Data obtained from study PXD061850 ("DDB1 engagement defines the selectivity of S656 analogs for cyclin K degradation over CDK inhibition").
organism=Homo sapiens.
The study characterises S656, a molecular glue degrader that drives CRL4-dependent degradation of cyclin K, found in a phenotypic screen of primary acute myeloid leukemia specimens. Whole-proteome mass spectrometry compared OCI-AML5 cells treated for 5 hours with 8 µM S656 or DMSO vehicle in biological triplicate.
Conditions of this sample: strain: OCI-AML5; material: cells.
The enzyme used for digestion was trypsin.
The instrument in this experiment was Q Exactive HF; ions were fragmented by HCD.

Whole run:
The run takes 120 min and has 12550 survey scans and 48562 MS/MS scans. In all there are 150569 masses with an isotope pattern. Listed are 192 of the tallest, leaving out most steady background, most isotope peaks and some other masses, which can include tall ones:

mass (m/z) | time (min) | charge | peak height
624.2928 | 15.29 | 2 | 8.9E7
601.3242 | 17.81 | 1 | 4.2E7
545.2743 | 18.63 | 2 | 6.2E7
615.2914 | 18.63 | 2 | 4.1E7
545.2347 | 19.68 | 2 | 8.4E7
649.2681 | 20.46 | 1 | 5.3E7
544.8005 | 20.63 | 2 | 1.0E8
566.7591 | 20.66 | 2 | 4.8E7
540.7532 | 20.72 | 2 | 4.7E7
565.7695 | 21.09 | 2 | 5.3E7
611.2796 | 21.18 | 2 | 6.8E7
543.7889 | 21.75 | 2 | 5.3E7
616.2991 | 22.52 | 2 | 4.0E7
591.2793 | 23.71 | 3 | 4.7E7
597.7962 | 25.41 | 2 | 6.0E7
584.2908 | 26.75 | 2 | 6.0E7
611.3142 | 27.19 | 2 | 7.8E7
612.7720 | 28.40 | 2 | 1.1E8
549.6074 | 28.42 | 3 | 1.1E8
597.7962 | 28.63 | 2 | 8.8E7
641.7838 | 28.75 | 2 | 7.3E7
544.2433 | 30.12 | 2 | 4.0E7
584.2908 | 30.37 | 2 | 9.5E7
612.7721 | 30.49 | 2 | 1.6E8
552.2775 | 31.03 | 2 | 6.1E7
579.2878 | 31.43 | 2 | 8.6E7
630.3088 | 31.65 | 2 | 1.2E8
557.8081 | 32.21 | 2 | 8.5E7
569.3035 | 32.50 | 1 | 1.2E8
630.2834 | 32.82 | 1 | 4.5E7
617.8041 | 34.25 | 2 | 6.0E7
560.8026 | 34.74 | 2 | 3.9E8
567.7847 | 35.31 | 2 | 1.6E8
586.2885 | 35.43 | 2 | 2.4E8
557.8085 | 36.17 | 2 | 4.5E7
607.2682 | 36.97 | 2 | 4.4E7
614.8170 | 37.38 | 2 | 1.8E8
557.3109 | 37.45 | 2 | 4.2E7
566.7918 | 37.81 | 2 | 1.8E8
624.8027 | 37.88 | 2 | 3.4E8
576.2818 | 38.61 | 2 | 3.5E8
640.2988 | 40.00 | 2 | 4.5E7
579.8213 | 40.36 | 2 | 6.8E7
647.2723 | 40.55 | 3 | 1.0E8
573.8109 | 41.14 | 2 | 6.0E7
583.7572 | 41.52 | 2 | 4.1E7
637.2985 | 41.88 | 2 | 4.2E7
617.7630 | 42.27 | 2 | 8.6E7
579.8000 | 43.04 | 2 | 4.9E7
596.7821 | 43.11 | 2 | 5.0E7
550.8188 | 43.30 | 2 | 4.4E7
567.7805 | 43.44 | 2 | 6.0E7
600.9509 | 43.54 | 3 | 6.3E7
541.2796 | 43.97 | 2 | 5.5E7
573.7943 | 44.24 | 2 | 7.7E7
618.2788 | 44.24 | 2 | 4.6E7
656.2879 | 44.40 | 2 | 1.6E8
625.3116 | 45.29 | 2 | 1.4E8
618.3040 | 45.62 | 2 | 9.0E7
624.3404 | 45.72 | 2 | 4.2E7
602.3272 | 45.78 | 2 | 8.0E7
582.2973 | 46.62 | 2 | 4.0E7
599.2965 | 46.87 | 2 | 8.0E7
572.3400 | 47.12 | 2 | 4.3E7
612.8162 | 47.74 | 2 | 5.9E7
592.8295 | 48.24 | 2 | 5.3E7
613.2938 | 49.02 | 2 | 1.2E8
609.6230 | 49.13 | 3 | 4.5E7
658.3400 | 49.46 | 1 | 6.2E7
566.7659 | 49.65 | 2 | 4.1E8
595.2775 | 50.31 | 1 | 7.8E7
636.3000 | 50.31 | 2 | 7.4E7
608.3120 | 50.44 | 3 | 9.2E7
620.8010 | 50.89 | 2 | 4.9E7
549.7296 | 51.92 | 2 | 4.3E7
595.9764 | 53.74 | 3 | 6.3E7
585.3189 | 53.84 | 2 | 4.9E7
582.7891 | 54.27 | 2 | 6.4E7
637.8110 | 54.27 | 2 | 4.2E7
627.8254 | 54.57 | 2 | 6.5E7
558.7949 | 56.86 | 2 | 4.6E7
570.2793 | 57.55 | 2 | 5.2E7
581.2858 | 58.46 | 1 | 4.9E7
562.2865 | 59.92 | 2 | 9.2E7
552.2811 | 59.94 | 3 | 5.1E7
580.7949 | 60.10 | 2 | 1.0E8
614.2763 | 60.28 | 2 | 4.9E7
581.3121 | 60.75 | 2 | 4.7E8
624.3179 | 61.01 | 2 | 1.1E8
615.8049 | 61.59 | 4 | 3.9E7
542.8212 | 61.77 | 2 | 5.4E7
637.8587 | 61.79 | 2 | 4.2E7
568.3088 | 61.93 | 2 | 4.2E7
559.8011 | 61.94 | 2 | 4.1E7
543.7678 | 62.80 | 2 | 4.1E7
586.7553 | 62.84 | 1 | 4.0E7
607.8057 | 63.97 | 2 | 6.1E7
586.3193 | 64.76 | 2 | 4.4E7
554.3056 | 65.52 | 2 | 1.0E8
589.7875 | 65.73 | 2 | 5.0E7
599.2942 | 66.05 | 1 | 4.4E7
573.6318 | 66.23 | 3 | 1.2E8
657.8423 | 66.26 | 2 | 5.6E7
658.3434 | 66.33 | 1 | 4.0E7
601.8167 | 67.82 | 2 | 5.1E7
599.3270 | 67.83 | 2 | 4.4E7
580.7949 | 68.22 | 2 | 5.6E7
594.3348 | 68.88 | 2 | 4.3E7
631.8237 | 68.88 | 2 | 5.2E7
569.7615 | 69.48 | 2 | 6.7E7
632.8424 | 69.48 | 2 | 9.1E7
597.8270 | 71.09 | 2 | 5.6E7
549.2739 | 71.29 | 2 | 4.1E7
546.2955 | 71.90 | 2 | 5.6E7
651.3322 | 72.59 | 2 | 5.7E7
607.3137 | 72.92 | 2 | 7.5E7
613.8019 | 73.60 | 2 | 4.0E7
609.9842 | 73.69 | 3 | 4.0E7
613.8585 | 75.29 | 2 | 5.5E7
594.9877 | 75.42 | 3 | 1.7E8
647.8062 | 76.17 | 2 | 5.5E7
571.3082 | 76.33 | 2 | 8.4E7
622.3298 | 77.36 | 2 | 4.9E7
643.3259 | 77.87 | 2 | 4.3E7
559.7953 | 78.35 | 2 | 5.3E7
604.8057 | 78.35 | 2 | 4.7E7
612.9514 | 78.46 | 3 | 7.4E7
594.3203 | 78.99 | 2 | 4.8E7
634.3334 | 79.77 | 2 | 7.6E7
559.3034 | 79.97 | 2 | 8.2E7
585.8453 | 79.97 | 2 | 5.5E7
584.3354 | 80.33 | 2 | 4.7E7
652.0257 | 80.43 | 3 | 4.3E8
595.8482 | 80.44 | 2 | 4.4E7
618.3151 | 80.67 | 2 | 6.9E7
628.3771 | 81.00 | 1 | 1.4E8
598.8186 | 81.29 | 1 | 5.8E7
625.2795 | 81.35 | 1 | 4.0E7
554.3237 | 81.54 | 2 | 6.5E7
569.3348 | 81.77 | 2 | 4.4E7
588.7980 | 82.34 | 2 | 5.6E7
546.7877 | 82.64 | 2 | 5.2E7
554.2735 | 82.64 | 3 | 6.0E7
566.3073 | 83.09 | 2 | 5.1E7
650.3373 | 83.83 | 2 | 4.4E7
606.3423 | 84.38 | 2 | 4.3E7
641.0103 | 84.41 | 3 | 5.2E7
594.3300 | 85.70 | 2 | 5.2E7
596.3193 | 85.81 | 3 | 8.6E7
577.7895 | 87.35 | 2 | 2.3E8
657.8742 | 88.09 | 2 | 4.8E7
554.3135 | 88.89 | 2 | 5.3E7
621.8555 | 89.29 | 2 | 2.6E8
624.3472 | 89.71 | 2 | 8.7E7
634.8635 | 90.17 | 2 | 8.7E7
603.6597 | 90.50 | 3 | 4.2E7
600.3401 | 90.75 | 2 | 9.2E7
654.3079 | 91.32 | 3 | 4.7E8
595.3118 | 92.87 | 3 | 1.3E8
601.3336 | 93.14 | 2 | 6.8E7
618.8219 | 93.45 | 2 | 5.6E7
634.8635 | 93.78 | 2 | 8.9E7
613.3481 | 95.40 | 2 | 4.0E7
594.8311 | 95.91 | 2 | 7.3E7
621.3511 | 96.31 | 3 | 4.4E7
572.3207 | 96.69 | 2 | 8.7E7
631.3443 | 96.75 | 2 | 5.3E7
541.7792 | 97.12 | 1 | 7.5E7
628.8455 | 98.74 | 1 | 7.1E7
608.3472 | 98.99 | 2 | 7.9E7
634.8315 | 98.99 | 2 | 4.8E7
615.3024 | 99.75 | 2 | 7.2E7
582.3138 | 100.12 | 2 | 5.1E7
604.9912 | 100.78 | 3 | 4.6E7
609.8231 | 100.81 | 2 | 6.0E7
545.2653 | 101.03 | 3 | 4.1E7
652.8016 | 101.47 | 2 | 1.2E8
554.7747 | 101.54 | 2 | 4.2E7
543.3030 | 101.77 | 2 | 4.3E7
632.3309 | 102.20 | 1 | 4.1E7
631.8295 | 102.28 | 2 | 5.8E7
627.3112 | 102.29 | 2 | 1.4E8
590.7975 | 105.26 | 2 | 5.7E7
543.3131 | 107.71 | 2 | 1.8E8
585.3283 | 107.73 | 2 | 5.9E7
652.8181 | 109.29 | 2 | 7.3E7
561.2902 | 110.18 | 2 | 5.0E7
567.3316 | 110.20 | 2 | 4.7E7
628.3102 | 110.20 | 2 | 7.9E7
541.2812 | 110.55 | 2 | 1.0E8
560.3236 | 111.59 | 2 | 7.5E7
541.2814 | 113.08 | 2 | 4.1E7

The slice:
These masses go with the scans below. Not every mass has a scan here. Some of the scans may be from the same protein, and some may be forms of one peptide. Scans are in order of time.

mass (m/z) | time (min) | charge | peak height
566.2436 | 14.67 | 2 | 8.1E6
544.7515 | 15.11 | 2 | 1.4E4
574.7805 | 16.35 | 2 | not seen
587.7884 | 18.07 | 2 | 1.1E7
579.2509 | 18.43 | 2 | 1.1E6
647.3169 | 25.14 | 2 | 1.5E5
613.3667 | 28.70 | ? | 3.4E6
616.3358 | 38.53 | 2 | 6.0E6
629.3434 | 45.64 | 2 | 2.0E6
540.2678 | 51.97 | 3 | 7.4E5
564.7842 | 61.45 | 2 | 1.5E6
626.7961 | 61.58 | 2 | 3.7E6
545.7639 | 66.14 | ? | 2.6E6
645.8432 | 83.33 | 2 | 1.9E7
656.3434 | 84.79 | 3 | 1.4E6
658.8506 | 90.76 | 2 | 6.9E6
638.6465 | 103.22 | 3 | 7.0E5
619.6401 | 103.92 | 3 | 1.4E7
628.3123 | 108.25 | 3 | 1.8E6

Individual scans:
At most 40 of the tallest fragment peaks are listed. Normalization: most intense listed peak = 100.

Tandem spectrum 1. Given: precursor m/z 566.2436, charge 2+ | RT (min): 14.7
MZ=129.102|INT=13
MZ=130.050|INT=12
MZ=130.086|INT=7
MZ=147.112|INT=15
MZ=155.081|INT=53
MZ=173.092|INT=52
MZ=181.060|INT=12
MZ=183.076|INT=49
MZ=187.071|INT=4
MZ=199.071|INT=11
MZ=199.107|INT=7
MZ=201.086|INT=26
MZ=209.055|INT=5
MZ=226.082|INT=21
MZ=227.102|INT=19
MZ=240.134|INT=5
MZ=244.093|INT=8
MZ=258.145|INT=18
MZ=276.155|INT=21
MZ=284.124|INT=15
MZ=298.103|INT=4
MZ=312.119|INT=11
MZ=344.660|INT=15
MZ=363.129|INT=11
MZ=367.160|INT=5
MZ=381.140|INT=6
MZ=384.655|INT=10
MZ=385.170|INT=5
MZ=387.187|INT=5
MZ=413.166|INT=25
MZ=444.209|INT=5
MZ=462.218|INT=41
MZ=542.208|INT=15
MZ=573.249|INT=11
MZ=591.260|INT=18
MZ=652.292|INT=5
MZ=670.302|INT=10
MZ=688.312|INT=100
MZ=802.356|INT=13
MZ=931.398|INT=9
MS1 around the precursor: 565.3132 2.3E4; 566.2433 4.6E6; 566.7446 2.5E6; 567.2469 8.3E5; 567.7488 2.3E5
Suggested sequence: EAENPEGEEK - very high, 99%
From: Hepatoma-derived growth factor (HDGF, P51858)
Labelled peaks: y1-H2O+ at 129.102 | y1-NH3+ at 130.086 | y1+ at 147.112 | a2+ at 173.092 | b2-H2O+ at 183.076 | EG internal at 187.071 | PE-CO internal at 199.107 | b2+ at 201.086 | EN-H2O internal at 226.082 | PE internal at 227.102 | EN internal at 244.093 | y2-H2O+ at 258.145 | y2+ at 276.155 | PEG internal at 284.124 | b3-H2O+ at 312.119 | y6++ at 344.660 | y3-H2O+ at 387.187 | PEGE internal at 413.166 | y4-H2O+ at 444.209 | y4+ at 462.218 | PEGEE internal at 542.208 | y5-H2O+ at 573.249 | y5+ at 591.260 | y6-H2O+ at 670.302 | y6+ at 688.312 | y7+ at 802.356 | y8+ at 931.398

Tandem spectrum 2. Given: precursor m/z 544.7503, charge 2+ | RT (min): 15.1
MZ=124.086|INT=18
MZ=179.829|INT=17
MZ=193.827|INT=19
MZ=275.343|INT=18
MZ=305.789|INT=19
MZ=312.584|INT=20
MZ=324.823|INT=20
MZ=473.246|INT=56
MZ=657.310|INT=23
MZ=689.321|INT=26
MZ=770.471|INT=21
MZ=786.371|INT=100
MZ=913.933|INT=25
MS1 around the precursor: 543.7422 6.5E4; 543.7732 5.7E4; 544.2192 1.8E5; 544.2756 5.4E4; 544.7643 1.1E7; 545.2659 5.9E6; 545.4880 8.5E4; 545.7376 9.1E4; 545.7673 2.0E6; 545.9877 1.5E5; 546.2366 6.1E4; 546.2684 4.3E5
Suggested sequence: NSTPSEPGSGR - high, 90%
From: Hepatoma-derived growth factor (HDGF, P51858)
Labelled peaks: y5+ at 473.246 | y7+ at 689.321 | y8+ at 786.371

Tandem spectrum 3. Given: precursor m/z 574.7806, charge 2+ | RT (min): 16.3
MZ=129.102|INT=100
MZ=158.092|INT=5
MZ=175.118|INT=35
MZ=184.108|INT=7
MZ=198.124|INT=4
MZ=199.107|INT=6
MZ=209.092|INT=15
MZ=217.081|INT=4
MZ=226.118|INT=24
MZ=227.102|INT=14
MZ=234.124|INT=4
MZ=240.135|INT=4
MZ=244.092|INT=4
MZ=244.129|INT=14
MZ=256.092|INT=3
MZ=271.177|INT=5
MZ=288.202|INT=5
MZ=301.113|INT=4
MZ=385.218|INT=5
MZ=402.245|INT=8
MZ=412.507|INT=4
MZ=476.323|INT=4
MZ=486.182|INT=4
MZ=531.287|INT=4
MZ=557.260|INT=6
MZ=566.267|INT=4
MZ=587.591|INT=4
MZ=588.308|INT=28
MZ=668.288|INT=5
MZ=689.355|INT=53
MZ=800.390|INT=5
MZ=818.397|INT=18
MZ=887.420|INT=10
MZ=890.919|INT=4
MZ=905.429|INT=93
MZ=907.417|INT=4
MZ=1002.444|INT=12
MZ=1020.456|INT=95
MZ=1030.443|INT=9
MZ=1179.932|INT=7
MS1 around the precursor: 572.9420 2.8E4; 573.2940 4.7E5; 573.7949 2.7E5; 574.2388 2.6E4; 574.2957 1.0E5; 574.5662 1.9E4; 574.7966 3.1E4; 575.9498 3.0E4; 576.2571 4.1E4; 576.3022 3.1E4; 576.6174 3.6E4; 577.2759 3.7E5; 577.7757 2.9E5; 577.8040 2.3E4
Suggested sequence: KDSETGENIR - very high, 99%
From: Stress-70 protein, mitochondrial (HSPA9, P38646)
Labelled peaks: y1-NH3+ at 158.092 | y1+ at 175.118 | SE internal at 217.081 | b2-H2O+ at 226.118 | b2-NH3+ at 227.102 | EN internal at 244.092 | b2+ at 244.129 | y2-NH3+ at 271.177 | y2+ at 288.202 | GEN internal at 301.113 | y3-NH3+ at 385.218 | y3+ at 402.245 | y4+ at 531.287 | precursor-NH3++ at 566.267 | y5+ at 588.308 | y6+ at 689.355 | y7-H2O+ at 800.390 | y7+ at 818.397 | y8-H2O+ at 887.420 | y8+ at 905.429 | y9-H2O+ at 1002.444 | y9+ at 1020.456

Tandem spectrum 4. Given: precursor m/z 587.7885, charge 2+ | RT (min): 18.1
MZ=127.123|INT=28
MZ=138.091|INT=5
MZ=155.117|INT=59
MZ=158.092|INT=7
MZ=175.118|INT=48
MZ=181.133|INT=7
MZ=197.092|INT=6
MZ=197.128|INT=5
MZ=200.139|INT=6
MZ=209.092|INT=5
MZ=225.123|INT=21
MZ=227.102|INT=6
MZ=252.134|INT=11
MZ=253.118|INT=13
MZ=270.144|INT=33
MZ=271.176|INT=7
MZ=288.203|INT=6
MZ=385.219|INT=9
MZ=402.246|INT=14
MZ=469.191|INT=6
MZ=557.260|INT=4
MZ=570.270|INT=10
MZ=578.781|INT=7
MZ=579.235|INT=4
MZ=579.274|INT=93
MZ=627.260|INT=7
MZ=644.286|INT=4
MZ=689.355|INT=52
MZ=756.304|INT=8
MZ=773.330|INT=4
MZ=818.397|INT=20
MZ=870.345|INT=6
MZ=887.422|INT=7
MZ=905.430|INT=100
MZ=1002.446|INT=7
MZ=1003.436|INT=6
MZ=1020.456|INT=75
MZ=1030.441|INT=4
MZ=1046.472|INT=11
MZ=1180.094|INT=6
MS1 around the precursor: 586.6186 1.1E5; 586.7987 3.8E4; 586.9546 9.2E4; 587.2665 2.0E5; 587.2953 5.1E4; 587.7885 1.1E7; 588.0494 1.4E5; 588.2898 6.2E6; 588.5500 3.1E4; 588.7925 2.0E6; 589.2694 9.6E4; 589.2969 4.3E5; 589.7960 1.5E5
Against scan 3, this peptide measures about 26.02 Da heavier. Recurring here: that scan's y1+, y2+, y3+, y6+, y7+, y8+ and y9+. Shifted by that mass: that scan's b2+ to 270.144.
Suggested sequence: (+26)-KDSETGENIR - high, 90%
From: Stress-70 protein, mitochondrial (HSPA9, P38646)
Labelled peaks: a1+ at 127.123 | b1+ at 155.117 | y1-NH3+ at 158.092 | y1+ at 175.118 | b2-H2O+ at 252.134 | b2-NH3+ at 253.118 | b2+ at 270.144 | y2-NH3+ at 271.176 | y2+ at 288.203 | y3-NH3+ at 385.219 | y3+ at 402.246 | b4-NH3+ at 469.191 | precursor-H2O++ at 578.781 | precursor-NH3++ at 579.274 | b6-NH3+ at 627.260 | b6+ at 644.286 | y6+ at 689.355 | b7-NH3+ at 756.304 | b7+ at 773.330 | y7+ at 818.397 | b8-NH3+ at 870.345 | y8-H2O+ at 887.422 | y8+ at 905.430 | y9-H2O+ at 1002.446 | y9-NH3+ at 1003.436 | y9+ at 1020.456

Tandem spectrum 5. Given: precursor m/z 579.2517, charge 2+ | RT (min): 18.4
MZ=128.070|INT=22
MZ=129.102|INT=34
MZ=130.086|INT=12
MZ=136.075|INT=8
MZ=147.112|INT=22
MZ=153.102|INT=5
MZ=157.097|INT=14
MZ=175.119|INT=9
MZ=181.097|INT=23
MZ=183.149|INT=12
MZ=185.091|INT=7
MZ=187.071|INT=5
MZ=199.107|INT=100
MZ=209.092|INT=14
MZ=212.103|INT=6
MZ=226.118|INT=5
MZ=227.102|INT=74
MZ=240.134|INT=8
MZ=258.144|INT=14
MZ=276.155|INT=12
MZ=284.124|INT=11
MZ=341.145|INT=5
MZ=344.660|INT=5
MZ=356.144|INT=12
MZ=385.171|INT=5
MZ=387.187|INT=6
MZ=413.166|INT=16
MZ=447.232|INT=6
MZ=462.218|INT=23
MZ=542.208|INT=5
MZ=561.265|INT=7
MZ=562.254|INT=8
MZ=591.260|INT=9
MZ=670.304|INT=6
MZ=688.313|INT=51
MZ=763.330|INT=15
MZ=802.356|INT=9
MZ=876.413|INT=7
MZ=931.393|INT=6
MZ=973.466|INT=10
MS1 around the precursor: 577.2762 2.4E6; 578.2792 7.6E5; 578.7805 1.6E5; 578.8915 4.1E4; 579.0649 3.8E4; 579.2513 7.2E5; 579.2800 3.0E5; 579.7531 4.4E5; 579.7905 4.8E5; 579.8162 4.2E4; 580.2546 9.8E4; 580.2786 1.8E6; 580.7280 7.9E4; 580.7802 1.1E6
Against scan 1, the neutral mass is about 26.02 Da heavier. Shared peaks include scan 1's y1+, y2+, y4+, y5+, y6+, y6++, y7+ and y8+. Shifted by that mass: scan 1's b2+ to 227.102.
Suggested sequence: (+26)-EAENPEGEEK - high, 85%; something else - very low, 15%
From: Hepatoma-derived growth factor (HDGF, P51858)
Labelled peaks: a1+ at 128.070 | y1-H2O+ at 129.102 | y1-NH3+ at 130.086 | y1+ at 147.112 | EG internal at 187.071 | a2+ at 199.107 | b2-H2O+ at 209.092 | NP internal at 212.103 | b2+ at 227.102 | y2-H2O+ at 258.144 | y2+ at 276.155 | PEG internal at 284.124 | ENP internal at 341.145 | y6++ at 344.660 | b3+ at 356.144 | y3-H2O+ at 387.187 | PEGE internal at 413.166 | y4+ at 462.218 | PEGEE internal at 542.208 | y5+ at 591.260 | y6-H2O+ at 670.304 | y6+ at 688.313 | y7+ at 802.356 | y8+ at 931.393

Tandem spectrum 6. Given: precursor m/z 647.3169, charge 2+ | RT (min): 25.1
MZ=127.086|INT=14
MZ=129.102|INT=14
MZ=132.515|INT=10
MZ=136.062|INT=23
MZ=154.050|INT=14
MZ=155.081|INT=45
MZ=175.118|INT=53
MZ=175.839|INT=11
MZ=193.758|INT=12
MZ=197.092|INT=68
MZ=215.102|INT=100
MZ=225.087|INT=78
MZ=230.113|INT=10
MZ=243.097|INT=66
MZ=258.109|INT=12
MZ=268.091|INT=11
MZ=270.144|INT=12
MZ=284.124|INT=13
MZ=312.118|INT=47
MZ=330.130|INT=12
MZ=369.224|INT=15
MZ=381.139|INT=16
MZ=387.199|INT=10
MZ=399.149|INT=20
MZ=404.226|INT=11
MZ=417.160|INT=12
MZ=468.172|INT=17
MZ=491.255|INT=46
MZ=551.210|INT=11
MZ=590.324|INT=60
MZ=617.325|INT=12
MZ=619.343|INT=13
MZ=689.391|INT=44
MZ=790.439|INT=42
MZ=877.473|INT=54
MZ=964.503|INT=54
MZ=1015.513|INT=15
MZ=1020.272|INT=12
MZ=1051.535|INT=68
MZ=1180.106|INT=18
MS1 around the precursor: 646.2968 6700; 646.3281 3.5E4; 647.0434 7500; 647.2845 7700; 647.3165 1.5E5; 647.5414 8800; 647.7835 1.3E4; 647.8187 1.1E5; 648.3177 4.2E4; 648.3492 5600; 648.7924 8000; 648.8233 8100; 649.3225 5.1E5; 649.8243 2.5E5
Suggested sequence: (+26)-DTSSSTVVSTQR - high, 90%
From: Cytotoxic granule associated RNA binding protein TIA1 (TIA1, P31483)
Labelled peaks: y1+ at 175.118 | a2+ at 215.102 | b2-H2O+ at 225.087 | TQ internal at 230.113 | b2+ at 243.097 | b3-H2O+ at 312.118 | b3+ at 330.130 | y3-NH3+ at 387.199 | b4-H2O+ at 399.149 | y3+ at 404.226 | b4+ at 417.160 | y4+ at 491.255 | y5+ at 590.324 | y6+ at 689.391 | y7+ at 790.439 | y8+ at 877.473 | y9+ at 964.503 | y10+ at 1051.535

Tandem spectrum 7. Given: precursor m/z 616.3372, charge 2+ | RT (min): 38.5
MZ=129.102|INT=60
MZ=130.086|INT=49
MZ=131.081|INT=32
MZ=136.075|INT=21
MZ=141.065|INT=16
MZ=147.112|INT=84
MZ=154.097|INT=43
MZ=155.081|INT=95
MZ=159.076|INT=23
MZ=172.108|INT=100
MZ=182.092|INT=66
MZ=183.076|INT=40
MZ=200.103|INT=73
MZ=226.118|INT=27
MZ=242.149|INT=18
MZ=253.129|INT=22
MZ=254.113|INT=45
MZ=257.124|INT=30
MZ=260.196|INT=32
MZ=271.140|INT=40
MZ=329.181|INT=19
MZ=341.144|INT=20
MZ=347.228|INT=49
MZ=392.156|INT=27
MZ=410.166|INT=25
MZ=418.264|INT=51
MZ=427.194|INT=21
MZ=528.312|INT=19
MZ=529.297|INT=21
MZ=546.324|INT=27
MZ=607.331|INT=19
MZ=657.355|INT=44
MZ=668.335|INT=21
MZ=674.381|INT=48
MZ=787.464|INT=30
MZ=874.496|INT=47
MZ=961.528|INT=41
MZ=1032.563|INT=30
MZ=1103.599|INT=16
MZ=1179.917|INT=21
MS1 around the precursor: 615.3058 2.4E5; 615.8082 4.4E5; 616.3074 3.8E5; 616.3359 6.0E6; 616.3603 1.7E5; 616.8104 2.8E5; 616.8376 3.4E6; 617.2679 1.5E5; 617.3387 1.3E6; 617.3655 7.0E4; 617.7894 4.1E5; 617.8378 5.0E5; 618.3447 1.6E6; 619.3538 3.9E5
Suggested sequence: QAASSLQQASLK - very high, 99%
From: Stress-70 protein, mitochondrial (HSPA9, P38646)
Labelled peaks: y1-H2O+ at 129.102 | y1-NH3+ at 130.086 | AS-CO internal at 131.081 | AS-H2O internal at 141.065 | y1+ at 147.112 | AS internal at 159.076 | a2+ at 172.108 | b2-H2O+ at 182.092 | b2-NH3+ at 183.076 | b2+ at 200.103 | LQ internal at 242.149 | b3-H2O+ at 253.129 | b3-NH3+ at 254.113 | QQ internal at 257.124 | y2+ at 260.196 | b3+ at 271.140 | y6-NH3++ at 329.181 | b4-NH3+ at 341.144 | y3+ at 347.228 | y4+ at 418.264 | b5-H2O+ at 427.194 | y5-H2O+ at 528.312 | y5-NH3+ at 529.297 | y5+ at 546.324 | precursor-H2O++ at 607.331 | y6-NH3+ at 657.355 | b7-H2O+ at 668.335 | y6+ at 674.381 | y7+ at 787.464 | y8+ at 874.496 | y9+ at 961.528 | y10+ at 1032.563 | y11+ at 1103.599

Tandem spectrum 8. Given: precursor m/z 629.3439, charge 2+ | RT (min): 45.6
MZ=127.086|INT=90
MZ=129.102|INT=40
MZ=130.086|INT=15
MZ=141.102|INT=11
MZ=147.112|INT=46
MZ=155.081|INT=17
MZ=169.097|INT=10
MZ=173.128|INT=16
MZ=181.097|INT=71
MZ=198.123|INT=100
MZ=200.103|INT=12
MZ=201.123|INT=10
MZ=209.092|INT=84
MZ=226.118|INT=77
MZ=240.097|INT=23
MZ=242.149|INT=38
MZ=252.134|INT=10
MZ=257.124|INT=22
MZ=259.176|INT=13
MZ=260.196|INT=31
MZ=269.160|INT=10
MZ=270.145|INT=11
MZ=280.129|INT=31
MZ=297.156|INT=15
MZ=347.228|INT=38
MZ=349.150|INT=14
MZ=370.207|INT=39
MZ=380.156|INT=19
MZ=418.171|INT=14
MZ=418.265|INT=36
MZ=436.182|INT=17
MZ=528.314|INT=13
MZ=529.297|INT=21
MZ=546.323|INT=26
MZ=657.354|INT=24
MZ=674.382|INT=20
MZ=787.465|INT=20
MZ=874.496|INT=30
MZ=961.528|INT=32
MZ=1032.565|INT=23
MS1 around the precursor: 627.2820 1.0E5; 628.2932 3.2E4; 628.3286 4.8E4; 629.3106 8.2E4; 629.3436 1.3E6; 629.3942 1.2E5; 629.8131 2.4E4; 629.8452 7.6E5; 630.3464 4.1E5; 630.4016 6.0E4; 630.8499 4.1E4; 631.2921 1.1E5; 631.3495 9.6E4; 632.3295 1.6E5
Compared with scan 7, this peptide measures about 26.01 Da heavier. The peaks in common include scan 7's y3+, y4+, y5+, y6+, y7+, y8+, y9+ and y10+. Moved by the same mass: scan 7's b2+ to 226.118, b3+ to 297.156.
Suggested sequence: (+26)-QAASSLQQASLK - high, 85%; something else - very low, 15%
From: Stress-70 protein, mitochondrial (HSPA9, P38646)
Labelled peaks: a1+ at 127.086 | y1-H2O+ at 129.102 | y1-NH3+ at 130.086 | y1+ at 147.112 | b1+ at 155.081 | SL-CO internal at 173.128 | a2+ at 198.123 | QA internal at 200.103 | SL internal at 201.123 | b2-NH3+ at 209.092 | b2+ at 226.118 | LQ internal at 242.149 | QQ internal at 257.124 | y2+ at 260.196 | a3+ at 269.160 | b3-NH3+ at 280.129 | b3+ at 297.156 | y3+ at 347.228 | LQQ internal at 370.207 | y4+ at 418.265 | y5-H2O+ at 528.314 | y5-NH3+ at 529.297 | y5+ at 546.323 | y6-NH3+ at 657.354 | y6+ at 674.382 | y7+ at 787.465 | y8+ at 874.496 | y9+ at 961.528 | y10+ at 1032.565

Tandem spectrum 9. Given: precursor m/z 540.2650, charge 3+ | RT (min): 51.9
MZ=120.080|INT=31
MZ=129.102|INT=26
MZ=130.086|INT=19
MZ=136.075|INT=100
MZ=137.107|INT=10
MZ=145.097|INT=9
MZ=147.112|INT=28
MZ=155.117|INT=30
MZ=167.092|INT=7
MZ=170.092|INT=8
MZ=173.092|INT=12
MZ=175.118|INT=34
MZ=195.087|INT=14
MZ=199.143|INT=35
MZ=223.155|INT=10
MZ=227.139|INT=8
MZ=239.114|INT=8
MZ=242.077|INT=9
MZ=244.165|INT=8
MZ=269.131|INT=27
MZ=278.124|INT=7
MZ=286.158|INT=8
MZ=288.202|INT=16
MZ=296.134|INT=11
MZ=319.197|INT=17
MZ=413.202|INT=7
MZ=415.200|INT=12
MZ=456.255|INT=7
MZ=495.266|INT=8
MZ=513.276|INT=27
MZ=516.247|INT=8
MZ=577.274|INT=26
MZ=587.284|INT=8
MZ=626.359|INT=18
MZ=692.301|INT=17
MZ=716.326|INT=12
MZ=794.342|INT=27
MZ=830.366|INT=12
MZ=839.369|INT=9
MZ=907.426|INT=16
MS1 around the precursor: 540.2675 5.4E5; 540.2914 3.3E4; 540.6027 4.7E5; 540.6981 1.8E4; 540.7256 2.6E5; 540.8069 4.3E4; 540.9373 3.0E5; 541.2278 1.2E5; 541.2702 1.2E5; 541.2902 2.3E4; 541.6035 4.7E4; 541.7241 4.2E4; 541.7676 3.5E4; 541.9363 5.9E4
Suggested sequence: (+26)-MKETAENYLGHTAK - high, 85%; something else - very low, 15%
From: Stress-70 protein, mitochondrial (HSPA9, P38646)
Labelled peaks: y1-H2O+ at 129.102 | y1-NH3+ at 130.086 | Imm-Y at 136.075 | TA-CO internal at 145.097 | y1+ at 147.112 | GH-CO internal at 167.092 | TA internal at 173.092 | GH internal at 195.087 | HT internal at 239.114 | b2-NH3+ at 269.131 | GHT-H2O internal at 278.124 | b2+ at 286.158 | GHT internal at 296.134 | y3+ at 319.197 | b3+ at 415.200 | y4+ at 456.255 | y5-H2O+ at 495.266 | y5+ at 513.276 | b4+ at 516.247 | b5+ at 587.284 | y6+ at 626.359 | b6+ at 716.326 | b7+ at 830.366

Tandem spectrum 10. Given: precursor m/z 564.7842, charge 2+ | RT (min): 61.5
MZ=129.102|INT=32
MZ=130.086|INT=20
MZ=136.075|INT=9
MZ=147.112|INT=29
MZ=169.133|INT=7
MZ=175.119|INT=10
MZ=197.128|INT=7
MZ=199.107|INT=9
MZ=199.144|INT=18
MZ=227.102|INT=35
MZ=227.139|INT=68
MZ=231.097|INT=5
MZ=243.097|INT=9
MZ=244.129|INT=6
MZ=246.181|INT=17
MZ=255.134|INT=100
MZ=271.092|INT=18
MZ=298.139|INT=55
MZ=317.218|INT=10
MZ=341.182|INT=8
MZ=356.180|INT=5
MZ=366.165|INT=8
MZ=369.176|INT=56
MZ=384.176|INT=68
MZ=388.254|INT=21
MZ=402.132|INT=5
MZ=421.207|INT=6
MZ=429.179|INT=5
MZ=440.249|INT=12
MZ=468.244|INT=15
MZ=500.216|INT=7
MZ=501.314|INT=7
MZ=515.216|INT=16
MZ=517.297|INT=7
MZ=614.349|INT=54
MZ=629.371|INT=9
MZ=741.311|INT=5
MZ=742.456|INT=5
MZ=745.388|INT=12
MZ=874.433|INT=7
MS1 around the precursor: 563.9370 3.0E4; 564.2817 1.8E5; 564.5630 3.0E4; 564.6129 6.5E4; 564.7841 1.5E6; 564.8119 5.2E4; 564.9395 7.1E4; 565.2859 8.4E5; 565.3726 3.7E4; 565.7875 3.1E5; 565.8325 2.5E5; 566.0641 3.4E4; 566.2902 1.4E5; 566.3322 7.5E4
Suggested sequence: (+26)-IDEMPEAAVK - high, 90%
From: Hepatoma-derived growth factor (HDGF, P51858)
Labelled peaks: y1-H2O+ at 129.102 | y1-NH3+ at 130.086 | y1+ at 147.112 | PE-CO internal at 199.107 | PE internal at 227.102 | a2+ at 227.139 | y2+ at 246.181 | b2+ at 255.134 | PEA internal at 298.139 | y3+ at 317.218 | a3+ at 356.180 | b3-H2O+ at 366.165 | PEAA internal at 369.176 | b3+ at 384.176 | y4+ at 388.254 | MPEA internal at 429.179 | PEAAV internal at 468.244 | b4+ at 515.216 | y5+ at 517.297 | y6+ at 614.349 | b6+ at 741.311 | y7+ at 745.388 | y8+ at 874.433

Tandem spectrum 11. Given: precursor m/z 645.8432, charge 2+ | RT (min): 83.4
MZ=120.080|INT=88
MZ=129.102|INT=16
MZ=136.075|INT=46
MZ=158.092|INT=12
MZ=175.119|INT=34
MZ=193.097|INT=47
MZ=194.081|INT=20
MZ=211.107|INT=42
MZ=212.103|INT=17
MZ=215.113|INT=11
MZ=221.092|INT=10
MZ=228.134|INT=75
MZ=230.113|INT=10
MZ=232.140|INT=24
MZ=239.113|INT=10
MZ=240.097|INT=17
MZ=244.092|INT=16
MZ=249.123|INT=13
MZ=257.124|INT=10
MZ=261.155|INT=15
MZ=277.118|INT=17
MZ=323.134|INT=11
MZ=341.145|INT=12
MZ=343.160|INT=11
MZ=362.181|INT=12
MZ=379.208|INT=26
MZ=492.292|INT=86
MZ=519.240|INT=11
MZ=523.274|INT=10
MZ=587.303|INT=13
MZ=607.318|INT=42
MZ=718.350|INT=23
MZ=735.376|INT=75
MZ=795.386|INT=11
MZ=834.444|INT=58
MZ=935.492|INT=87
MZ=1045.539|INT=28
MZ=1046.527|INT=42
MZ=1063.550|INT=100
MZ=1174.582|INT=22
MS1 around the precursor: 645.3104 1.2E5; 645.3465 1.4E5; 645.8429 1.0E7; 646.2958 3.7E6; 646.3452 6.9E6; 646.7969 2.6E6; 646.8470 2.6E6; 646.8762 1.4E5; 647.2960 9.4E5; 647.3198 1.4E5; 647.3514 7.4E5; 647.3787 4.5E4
Suggested sequence: VQQTVQDLFGR - very high, 99%
From: Stress-70 protein, mitochondrial (HSPA9, P38646)
Labelled peaks: Imm-F at 120.080 | y1-NH3+ at 158.092 | y1+ at 175.119 | b2-NH3+ at 211.107 | QT-H2O internal at 212.103 | y2-NH3+ at 215.113 | b2+ at 228.134 | QT internal at 230.113 | y2+ at 232.140 | QD internal at 244.092 | QQ internal at 257.124 | VQD internal at 343.160 | y3-NH3+ at 362.181 | y3+ at 379.208 | y4+ at 492.292 | y9-H2O++ at 523.274 | y10-H2O++ at 587.303 | y5+ at 607.318 | y6-NH3+ at 718.350 | y6+ at 735.376 | y7+ at 834.444 | y8+ at 935.492 | y9-H2O+ at 1045.539 | y9-NH3+ at 1046.527 | y9+ at 1063.550 | y10-NH3+ at 1174.582

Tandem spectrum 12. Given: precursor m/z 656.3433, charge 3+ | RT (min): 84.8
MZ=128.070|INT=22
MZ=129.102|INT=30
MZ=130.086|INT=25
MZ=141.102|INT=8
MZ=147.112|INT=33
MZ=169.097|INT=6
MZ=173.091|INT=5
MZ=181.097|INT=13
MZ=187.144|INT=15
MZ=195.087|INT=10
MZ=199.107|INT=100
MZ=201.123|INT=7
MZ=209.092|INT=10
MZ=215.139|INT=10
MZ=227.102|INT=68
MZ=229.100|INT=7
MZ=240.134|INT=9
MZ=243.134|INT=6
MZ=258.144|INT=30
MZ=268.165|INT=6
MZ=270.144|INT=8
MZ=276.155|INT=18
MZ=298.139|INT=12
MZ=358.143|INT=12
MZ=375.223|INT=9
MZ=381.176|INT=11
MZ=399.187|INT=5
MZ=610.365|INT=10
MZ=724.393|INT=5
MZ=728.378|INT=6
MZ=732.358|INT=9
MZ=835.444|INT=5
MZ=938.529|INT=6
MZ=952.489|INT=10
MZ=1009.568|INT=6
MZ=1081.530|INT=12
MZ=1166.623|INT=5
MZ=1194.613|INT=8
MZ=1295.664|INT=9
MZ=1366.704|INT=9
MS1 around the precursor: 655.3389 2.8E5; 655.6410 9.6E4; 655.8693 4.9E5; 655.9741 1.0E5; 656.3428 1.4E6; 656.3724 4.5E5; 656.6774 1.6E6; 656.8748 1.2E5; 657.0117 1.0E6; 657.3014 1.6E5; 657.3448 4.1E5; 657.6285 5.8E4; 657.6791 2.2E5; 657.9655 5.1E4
Suggested sequence: (+26)-EAATLEVERPLPMEVEK - high, 90%
From: Hepatoma-derived growth factor (HDGF, P51858)
Labelled peaks: a1+ at 128.070 | y1-H2O+ at 129.102 | y1-NH3+ at 130.086 | y1+ at 147.112 | AT internal at 173.091 | TL-CO internal at 187.144 | a2+ at 199.107 | b2-H2O+ at 209.092 | TL internal at 215.139 | b2+ at 227.102 | PM internal at 229.100 | LE internal at 243.134 | y2-H2O+ at 258.144 | a3+ at 270.144 | y2+ at 276.155 | b3+ at 298.139 | PME internal at 358.143 | y3+ at 375.223 | b4-H2O+ at 381.176 | b4+ at 399.187 | y12++ at 728.378 | y6+ at 732.358 | y14++ at 835.444

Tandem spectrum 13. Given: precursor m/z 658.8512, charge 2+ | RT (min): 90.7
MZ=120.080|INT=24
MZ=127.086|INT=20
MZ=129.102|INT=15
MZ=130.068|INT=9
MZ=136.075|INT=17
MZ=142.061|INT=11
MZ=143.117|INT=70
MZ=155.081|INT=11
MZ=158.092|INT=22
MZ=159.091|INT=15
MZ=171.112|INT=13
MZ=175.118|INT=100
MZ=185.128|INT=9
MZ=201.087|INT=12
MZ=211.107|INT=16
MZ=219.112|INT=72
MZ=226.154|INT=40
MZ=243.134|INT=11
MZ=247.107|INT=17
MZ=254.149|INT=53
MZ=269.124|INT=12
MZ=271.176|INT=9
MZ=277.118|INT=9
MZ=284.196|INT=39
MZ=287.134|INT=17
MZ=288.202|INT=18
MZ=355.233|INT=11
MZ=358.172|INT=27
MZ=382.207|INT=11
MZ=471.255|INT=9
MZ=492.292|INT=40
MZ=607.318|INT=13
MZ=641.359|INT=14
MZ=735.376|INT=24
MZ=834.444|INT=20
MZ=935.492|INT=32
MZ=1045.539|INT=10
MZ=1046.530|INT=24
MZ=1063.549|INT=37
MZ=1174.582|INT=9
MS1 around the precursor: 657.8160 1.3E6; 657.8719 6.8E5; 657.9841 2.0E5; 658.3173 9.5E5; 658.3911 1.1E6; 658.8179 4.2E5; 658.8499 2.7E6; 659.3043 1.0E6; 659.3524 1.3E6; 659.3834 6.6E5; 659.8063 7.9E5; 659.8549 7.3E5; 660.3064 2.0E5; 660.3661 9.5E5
Compared with scan 11, the neutral mass is about 26.02 Da heavier. Recurring here: scan 11's y1+, y4+, y5+, y6+, y7+, y8+ and y9+. Shifted by that mass: scan 11's b2+ to 254.149.
Suggested sequence: (+26)-VQQTVQDLFGR - high, 85%; something else - very low, 15%
From: Stress-70 protein, mitochondrial (HSPA9, P38646)
Labelled peaks: Imm-F at 120.080 | y1-NH3+ at 158.092 | y1+ at 175.118 | a2+ at 226.154 | b2+ at 254.149 | QQT internal at 358.172 | b3+ at 382.207 | y4+ at 492.292 | y5+ at 607.318 | y6+ at 735.376 | y7+ at 834.444 | y8+ at 935.492 | y9-H2O+ at 1045.539 | y9-NH3+ at 1046.530 | y9+ at 1063.549 | y10-NH3+ at 1174.582

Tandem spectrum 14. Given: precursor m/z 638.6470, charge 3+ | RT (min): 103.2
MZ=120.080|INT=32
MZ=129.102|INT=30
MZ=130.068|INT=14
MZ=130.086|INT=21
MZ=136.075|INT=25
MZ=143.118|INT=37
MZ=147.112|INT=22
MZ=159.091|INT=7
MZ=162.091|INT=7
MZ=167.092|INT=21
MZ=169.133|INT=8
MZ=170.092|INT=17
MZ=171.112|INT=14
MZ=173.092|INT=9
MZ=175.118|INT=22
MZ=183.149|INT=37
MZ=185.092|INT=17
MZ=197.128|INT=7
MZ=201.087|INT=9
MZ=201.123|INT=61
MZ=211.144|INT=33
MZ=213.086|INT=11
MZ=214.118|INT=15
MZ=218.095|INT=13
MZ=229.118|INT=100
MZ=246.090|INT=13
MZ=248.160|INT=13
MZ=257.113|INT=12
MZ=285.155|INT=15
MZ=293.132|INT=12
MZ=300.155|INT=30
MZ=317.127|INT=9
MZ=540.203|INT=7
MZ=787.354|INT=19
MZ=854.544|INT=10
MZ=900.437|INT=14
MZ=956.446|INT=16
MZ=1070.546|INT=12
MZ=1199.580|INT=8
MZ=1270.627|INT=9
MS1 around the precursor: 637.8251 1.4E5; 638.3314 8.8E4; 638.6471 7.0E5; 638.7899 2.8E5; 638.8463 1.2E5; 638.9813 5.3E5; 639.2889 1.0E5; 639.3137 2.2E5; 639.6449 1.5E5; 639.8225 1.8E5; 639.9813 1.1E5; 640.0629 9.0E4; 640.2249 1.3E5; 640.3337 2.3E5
Suggested sequence: VEAVNMAEGIIH(cam)DTETK - moderate, 65%; something else - very low, 35%
From: Stress-70 protein, mitochondrial (HSPA9, P38646), if the peptide is right
Labelled peaks: y1-H2O+ at 129.102 | y1-NH3+ at 130.086 | y1+ at 147.112 | a2+ at 201.123 | b2+ at 229.118 | y2+ at 248.160 | AVN internal at 285.155 | b3+ at 300.155 | NMA internal at 317.127 | H(cam)DTE internal at 540.203 | y6+ at 787.354 | y7+ at 900.437 | y9+ at 1070.546 | y10+ at 1199.580 | y11+ at 1270.627

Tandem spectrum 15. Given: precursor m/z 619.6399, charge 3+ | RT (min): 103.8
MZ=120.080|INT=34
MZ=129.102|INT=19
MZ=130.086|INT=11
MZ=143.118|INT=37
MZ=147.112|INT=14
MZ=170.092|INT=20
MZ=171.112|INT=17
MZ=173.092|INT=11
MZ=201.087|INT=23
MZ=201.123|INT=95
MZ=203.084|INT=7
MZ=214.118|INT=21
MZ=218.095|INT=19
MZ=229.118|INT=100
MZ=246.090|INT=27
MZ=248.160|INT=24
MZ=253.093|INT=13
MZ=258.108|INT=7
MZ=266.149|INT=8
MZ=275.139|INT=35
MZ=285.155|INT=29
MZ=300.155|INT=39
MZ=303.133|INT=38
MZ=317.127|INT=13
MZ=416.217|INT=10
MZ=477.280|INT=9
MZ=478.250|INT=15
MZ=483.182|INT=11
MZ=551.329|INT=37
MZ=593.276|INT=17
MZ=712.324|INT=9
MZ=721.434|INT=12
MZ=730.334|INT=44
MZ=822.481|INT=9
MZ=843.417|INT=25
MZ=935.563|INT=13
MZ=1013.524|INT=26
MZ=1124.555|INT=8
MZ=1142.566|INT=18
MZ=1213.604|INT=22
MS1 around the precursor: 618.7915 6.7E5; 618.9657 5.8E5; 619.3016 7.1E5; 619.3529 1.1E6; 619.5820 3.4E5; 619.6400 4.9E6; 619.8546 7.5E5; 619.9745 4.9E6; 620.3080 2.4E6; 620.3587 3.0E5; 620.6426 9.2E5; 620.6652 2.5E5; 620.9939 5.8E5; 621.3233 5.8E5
Suggested sequence: VEAVNMAEGIIHDTETK - very high, 99%
From: Stress-70 protein, mitochondrial (HSPA9, P38646)
Labelled peaks: y1-H2O+ at 129.102 | y1-NH3+ at 130.086 | AV-CO internal at 143.118 | y1+ at 147.112 | AV internal at 171.112 | EA-CO internal at 173.092 | EA internal at 201.087 | a2+ at 201.123 | MA internal at 203.084 | VN internal at 214.118 | NM-CO internal at 218.095 | b2+ at 229.118 | NM internal at 246.090 | y2+ at 248.160 | HD internal at 253.093 | AEG internal at 258.108 | AVN internal at 285.155 | b3+ at 300.155 | NMA internal at 317.127 | y4+ at 478.250 | HDTE internal at 483.182 | y5+ at 593.276 | y6-H2O+ at 712.324 | y6+ at 730.334 | y7+ at 843.417 | y9+ at 1013.524 | y10-H2O+ at 1124.555 | y10+ at 1142.566 | y11+ at 1213.604

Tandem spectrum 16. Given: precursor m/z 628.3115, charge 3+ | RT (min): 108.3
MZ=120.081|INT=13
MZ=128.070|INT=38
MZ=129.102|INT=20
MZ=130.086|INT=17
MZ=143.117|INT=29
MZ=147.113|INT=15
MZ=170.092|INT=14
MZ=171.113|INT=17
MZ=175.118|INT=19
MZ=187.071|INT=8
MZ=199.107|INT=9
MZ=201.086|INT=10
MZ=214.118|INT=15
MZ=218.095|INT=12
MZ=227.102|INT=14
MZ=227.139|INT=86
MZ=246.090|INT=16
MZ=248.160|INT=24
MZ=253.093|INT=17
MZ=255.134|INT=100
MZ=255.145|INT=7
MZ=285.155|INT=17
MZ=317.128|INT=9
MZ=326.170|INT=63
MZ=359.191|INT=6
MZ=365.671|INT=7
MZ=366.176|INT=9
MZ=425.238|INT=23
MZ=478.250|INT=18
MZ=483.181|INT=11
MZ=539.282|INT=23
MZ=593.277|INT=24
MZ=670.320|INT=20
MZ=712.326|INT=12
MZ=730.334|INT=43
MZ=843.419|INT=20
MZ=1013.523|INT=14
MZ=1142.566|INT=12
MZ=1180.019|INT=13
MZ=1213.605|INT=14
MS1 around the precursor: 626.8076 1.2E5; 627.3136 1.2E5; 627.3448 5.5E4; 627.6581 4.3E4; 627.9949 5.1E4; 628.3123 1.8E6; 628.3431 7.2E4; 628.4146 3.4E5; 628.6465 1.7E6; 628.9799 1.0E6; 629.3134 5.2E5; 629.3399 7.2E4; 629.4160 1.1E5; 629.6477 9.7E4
Against scan 15, this peptide measures about 26.01 Da heavier. Recurring here: scan 15's y2+, y4+, y5+, y6+, y7+, y9+, y10+ and y11+. Shifted by that mass: that scan's b2+ to 255.134, b3+ to 326.170.
Suggested sequence: (+26)-VEAVNMAEGIIHDTETK - high, 90%
From: Stress-70 protein, mitochondrial (HSPA9, P38646)
Labelled peaks: y1-H2O+ at 129.102 | y1-NH3+ at 130.086 | AV-CO internal at 143.117 | y1+ at 147.113 | AV internal at 171.113 | EG internal at 187.071 | EA internal at 201.086 | VN internal at 214.118 | NM-CO internal at 218.095 | a2+ at 227.139 | NM internal at 246.090 | y2+ at 248.160 | HD internal at 253.093 | b2+ at 255.134 | AVN internal at 285.155 | NMA internal at 317.128 | b3+ at 326.170 | y3-H2O+ at 359.191 | y6++ at 365.671 | IHD internal at 366.176 | b4+ at 425.238 | y4+ at 478.250 | HDTE internal at 483.181 | b5+ at 539.282 | y5+ at 593.277 | b6+ at 670.320 | y6-H2O+ at 712.326 | y6+ at 730.334 | y7+ at 843.419 | y9+ at 1013.523 | y10+ at 1142.566 | y11+ at 1213.605

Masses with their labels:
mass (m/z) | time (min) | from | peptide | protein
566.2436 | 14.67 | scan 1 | EAENPEGEEK | HDGF
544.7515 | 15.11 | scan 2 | NSTPSEPGSGR | HDGF
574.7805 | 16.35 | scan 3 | KDSETGENIR | HSPA9
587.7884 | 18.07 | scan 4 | (+26)-KDSETGENIR | HSPA9
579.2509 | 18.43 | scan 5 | (+26)-EAENPEGEEK | HDGF
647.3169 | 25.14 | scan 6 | (+26)-DTSSSTVVSTQR | TIA1
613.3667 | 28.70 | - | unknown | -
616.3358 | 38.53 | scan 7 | QAASSLQQASLK | HSPA9
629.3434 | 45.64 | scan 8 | (+26)-QAASSLQQASLK | HSPA9
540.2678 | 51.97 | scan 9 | (+26)-MKETAENYLGHTAK | HSPA9
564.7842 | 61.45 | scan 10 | (+26)-IDEMPEAAVK | HDGF
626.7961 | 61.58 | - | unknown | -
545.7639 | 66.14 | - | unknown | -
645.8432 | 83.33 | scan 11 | VQQTVQDLFGR | HSPA9
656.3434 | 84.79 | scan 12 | (+26)-EAATLEVERPLPMEVEK | HDGF
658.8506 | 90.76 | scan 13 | (+26)-VQQTVQDLFGR | HSPA9
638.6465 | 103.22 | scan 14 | VEAVNMAEGIIH(cam)DTETK (uncertain) | HSPA9, if the peptide is right
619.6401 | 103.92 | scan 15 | VEAVNMAEGIIHDTETK | HSPA9
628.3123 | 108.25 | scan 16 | (+26)-VEAVNMAEGIIHDTETK | HSPA9

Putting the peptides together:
- Scans 1, 2, 5, 10 and 12: 4 peptides of Hepatoma-derived growth factor (HDGF, P51858). These scans cover residues 30-39 and 171-208 of its 240 residues.
- Scans 3, 4, 7, 8, 9, 11, 13, 15 and 16: 5 peptides of Stress-70 protein, mitochondrial (HSPA9, P38646). These scans cover residues 174-187, 395-405, 579-595 and 625-646 of its 679 residues. Scan 14 may belong here too.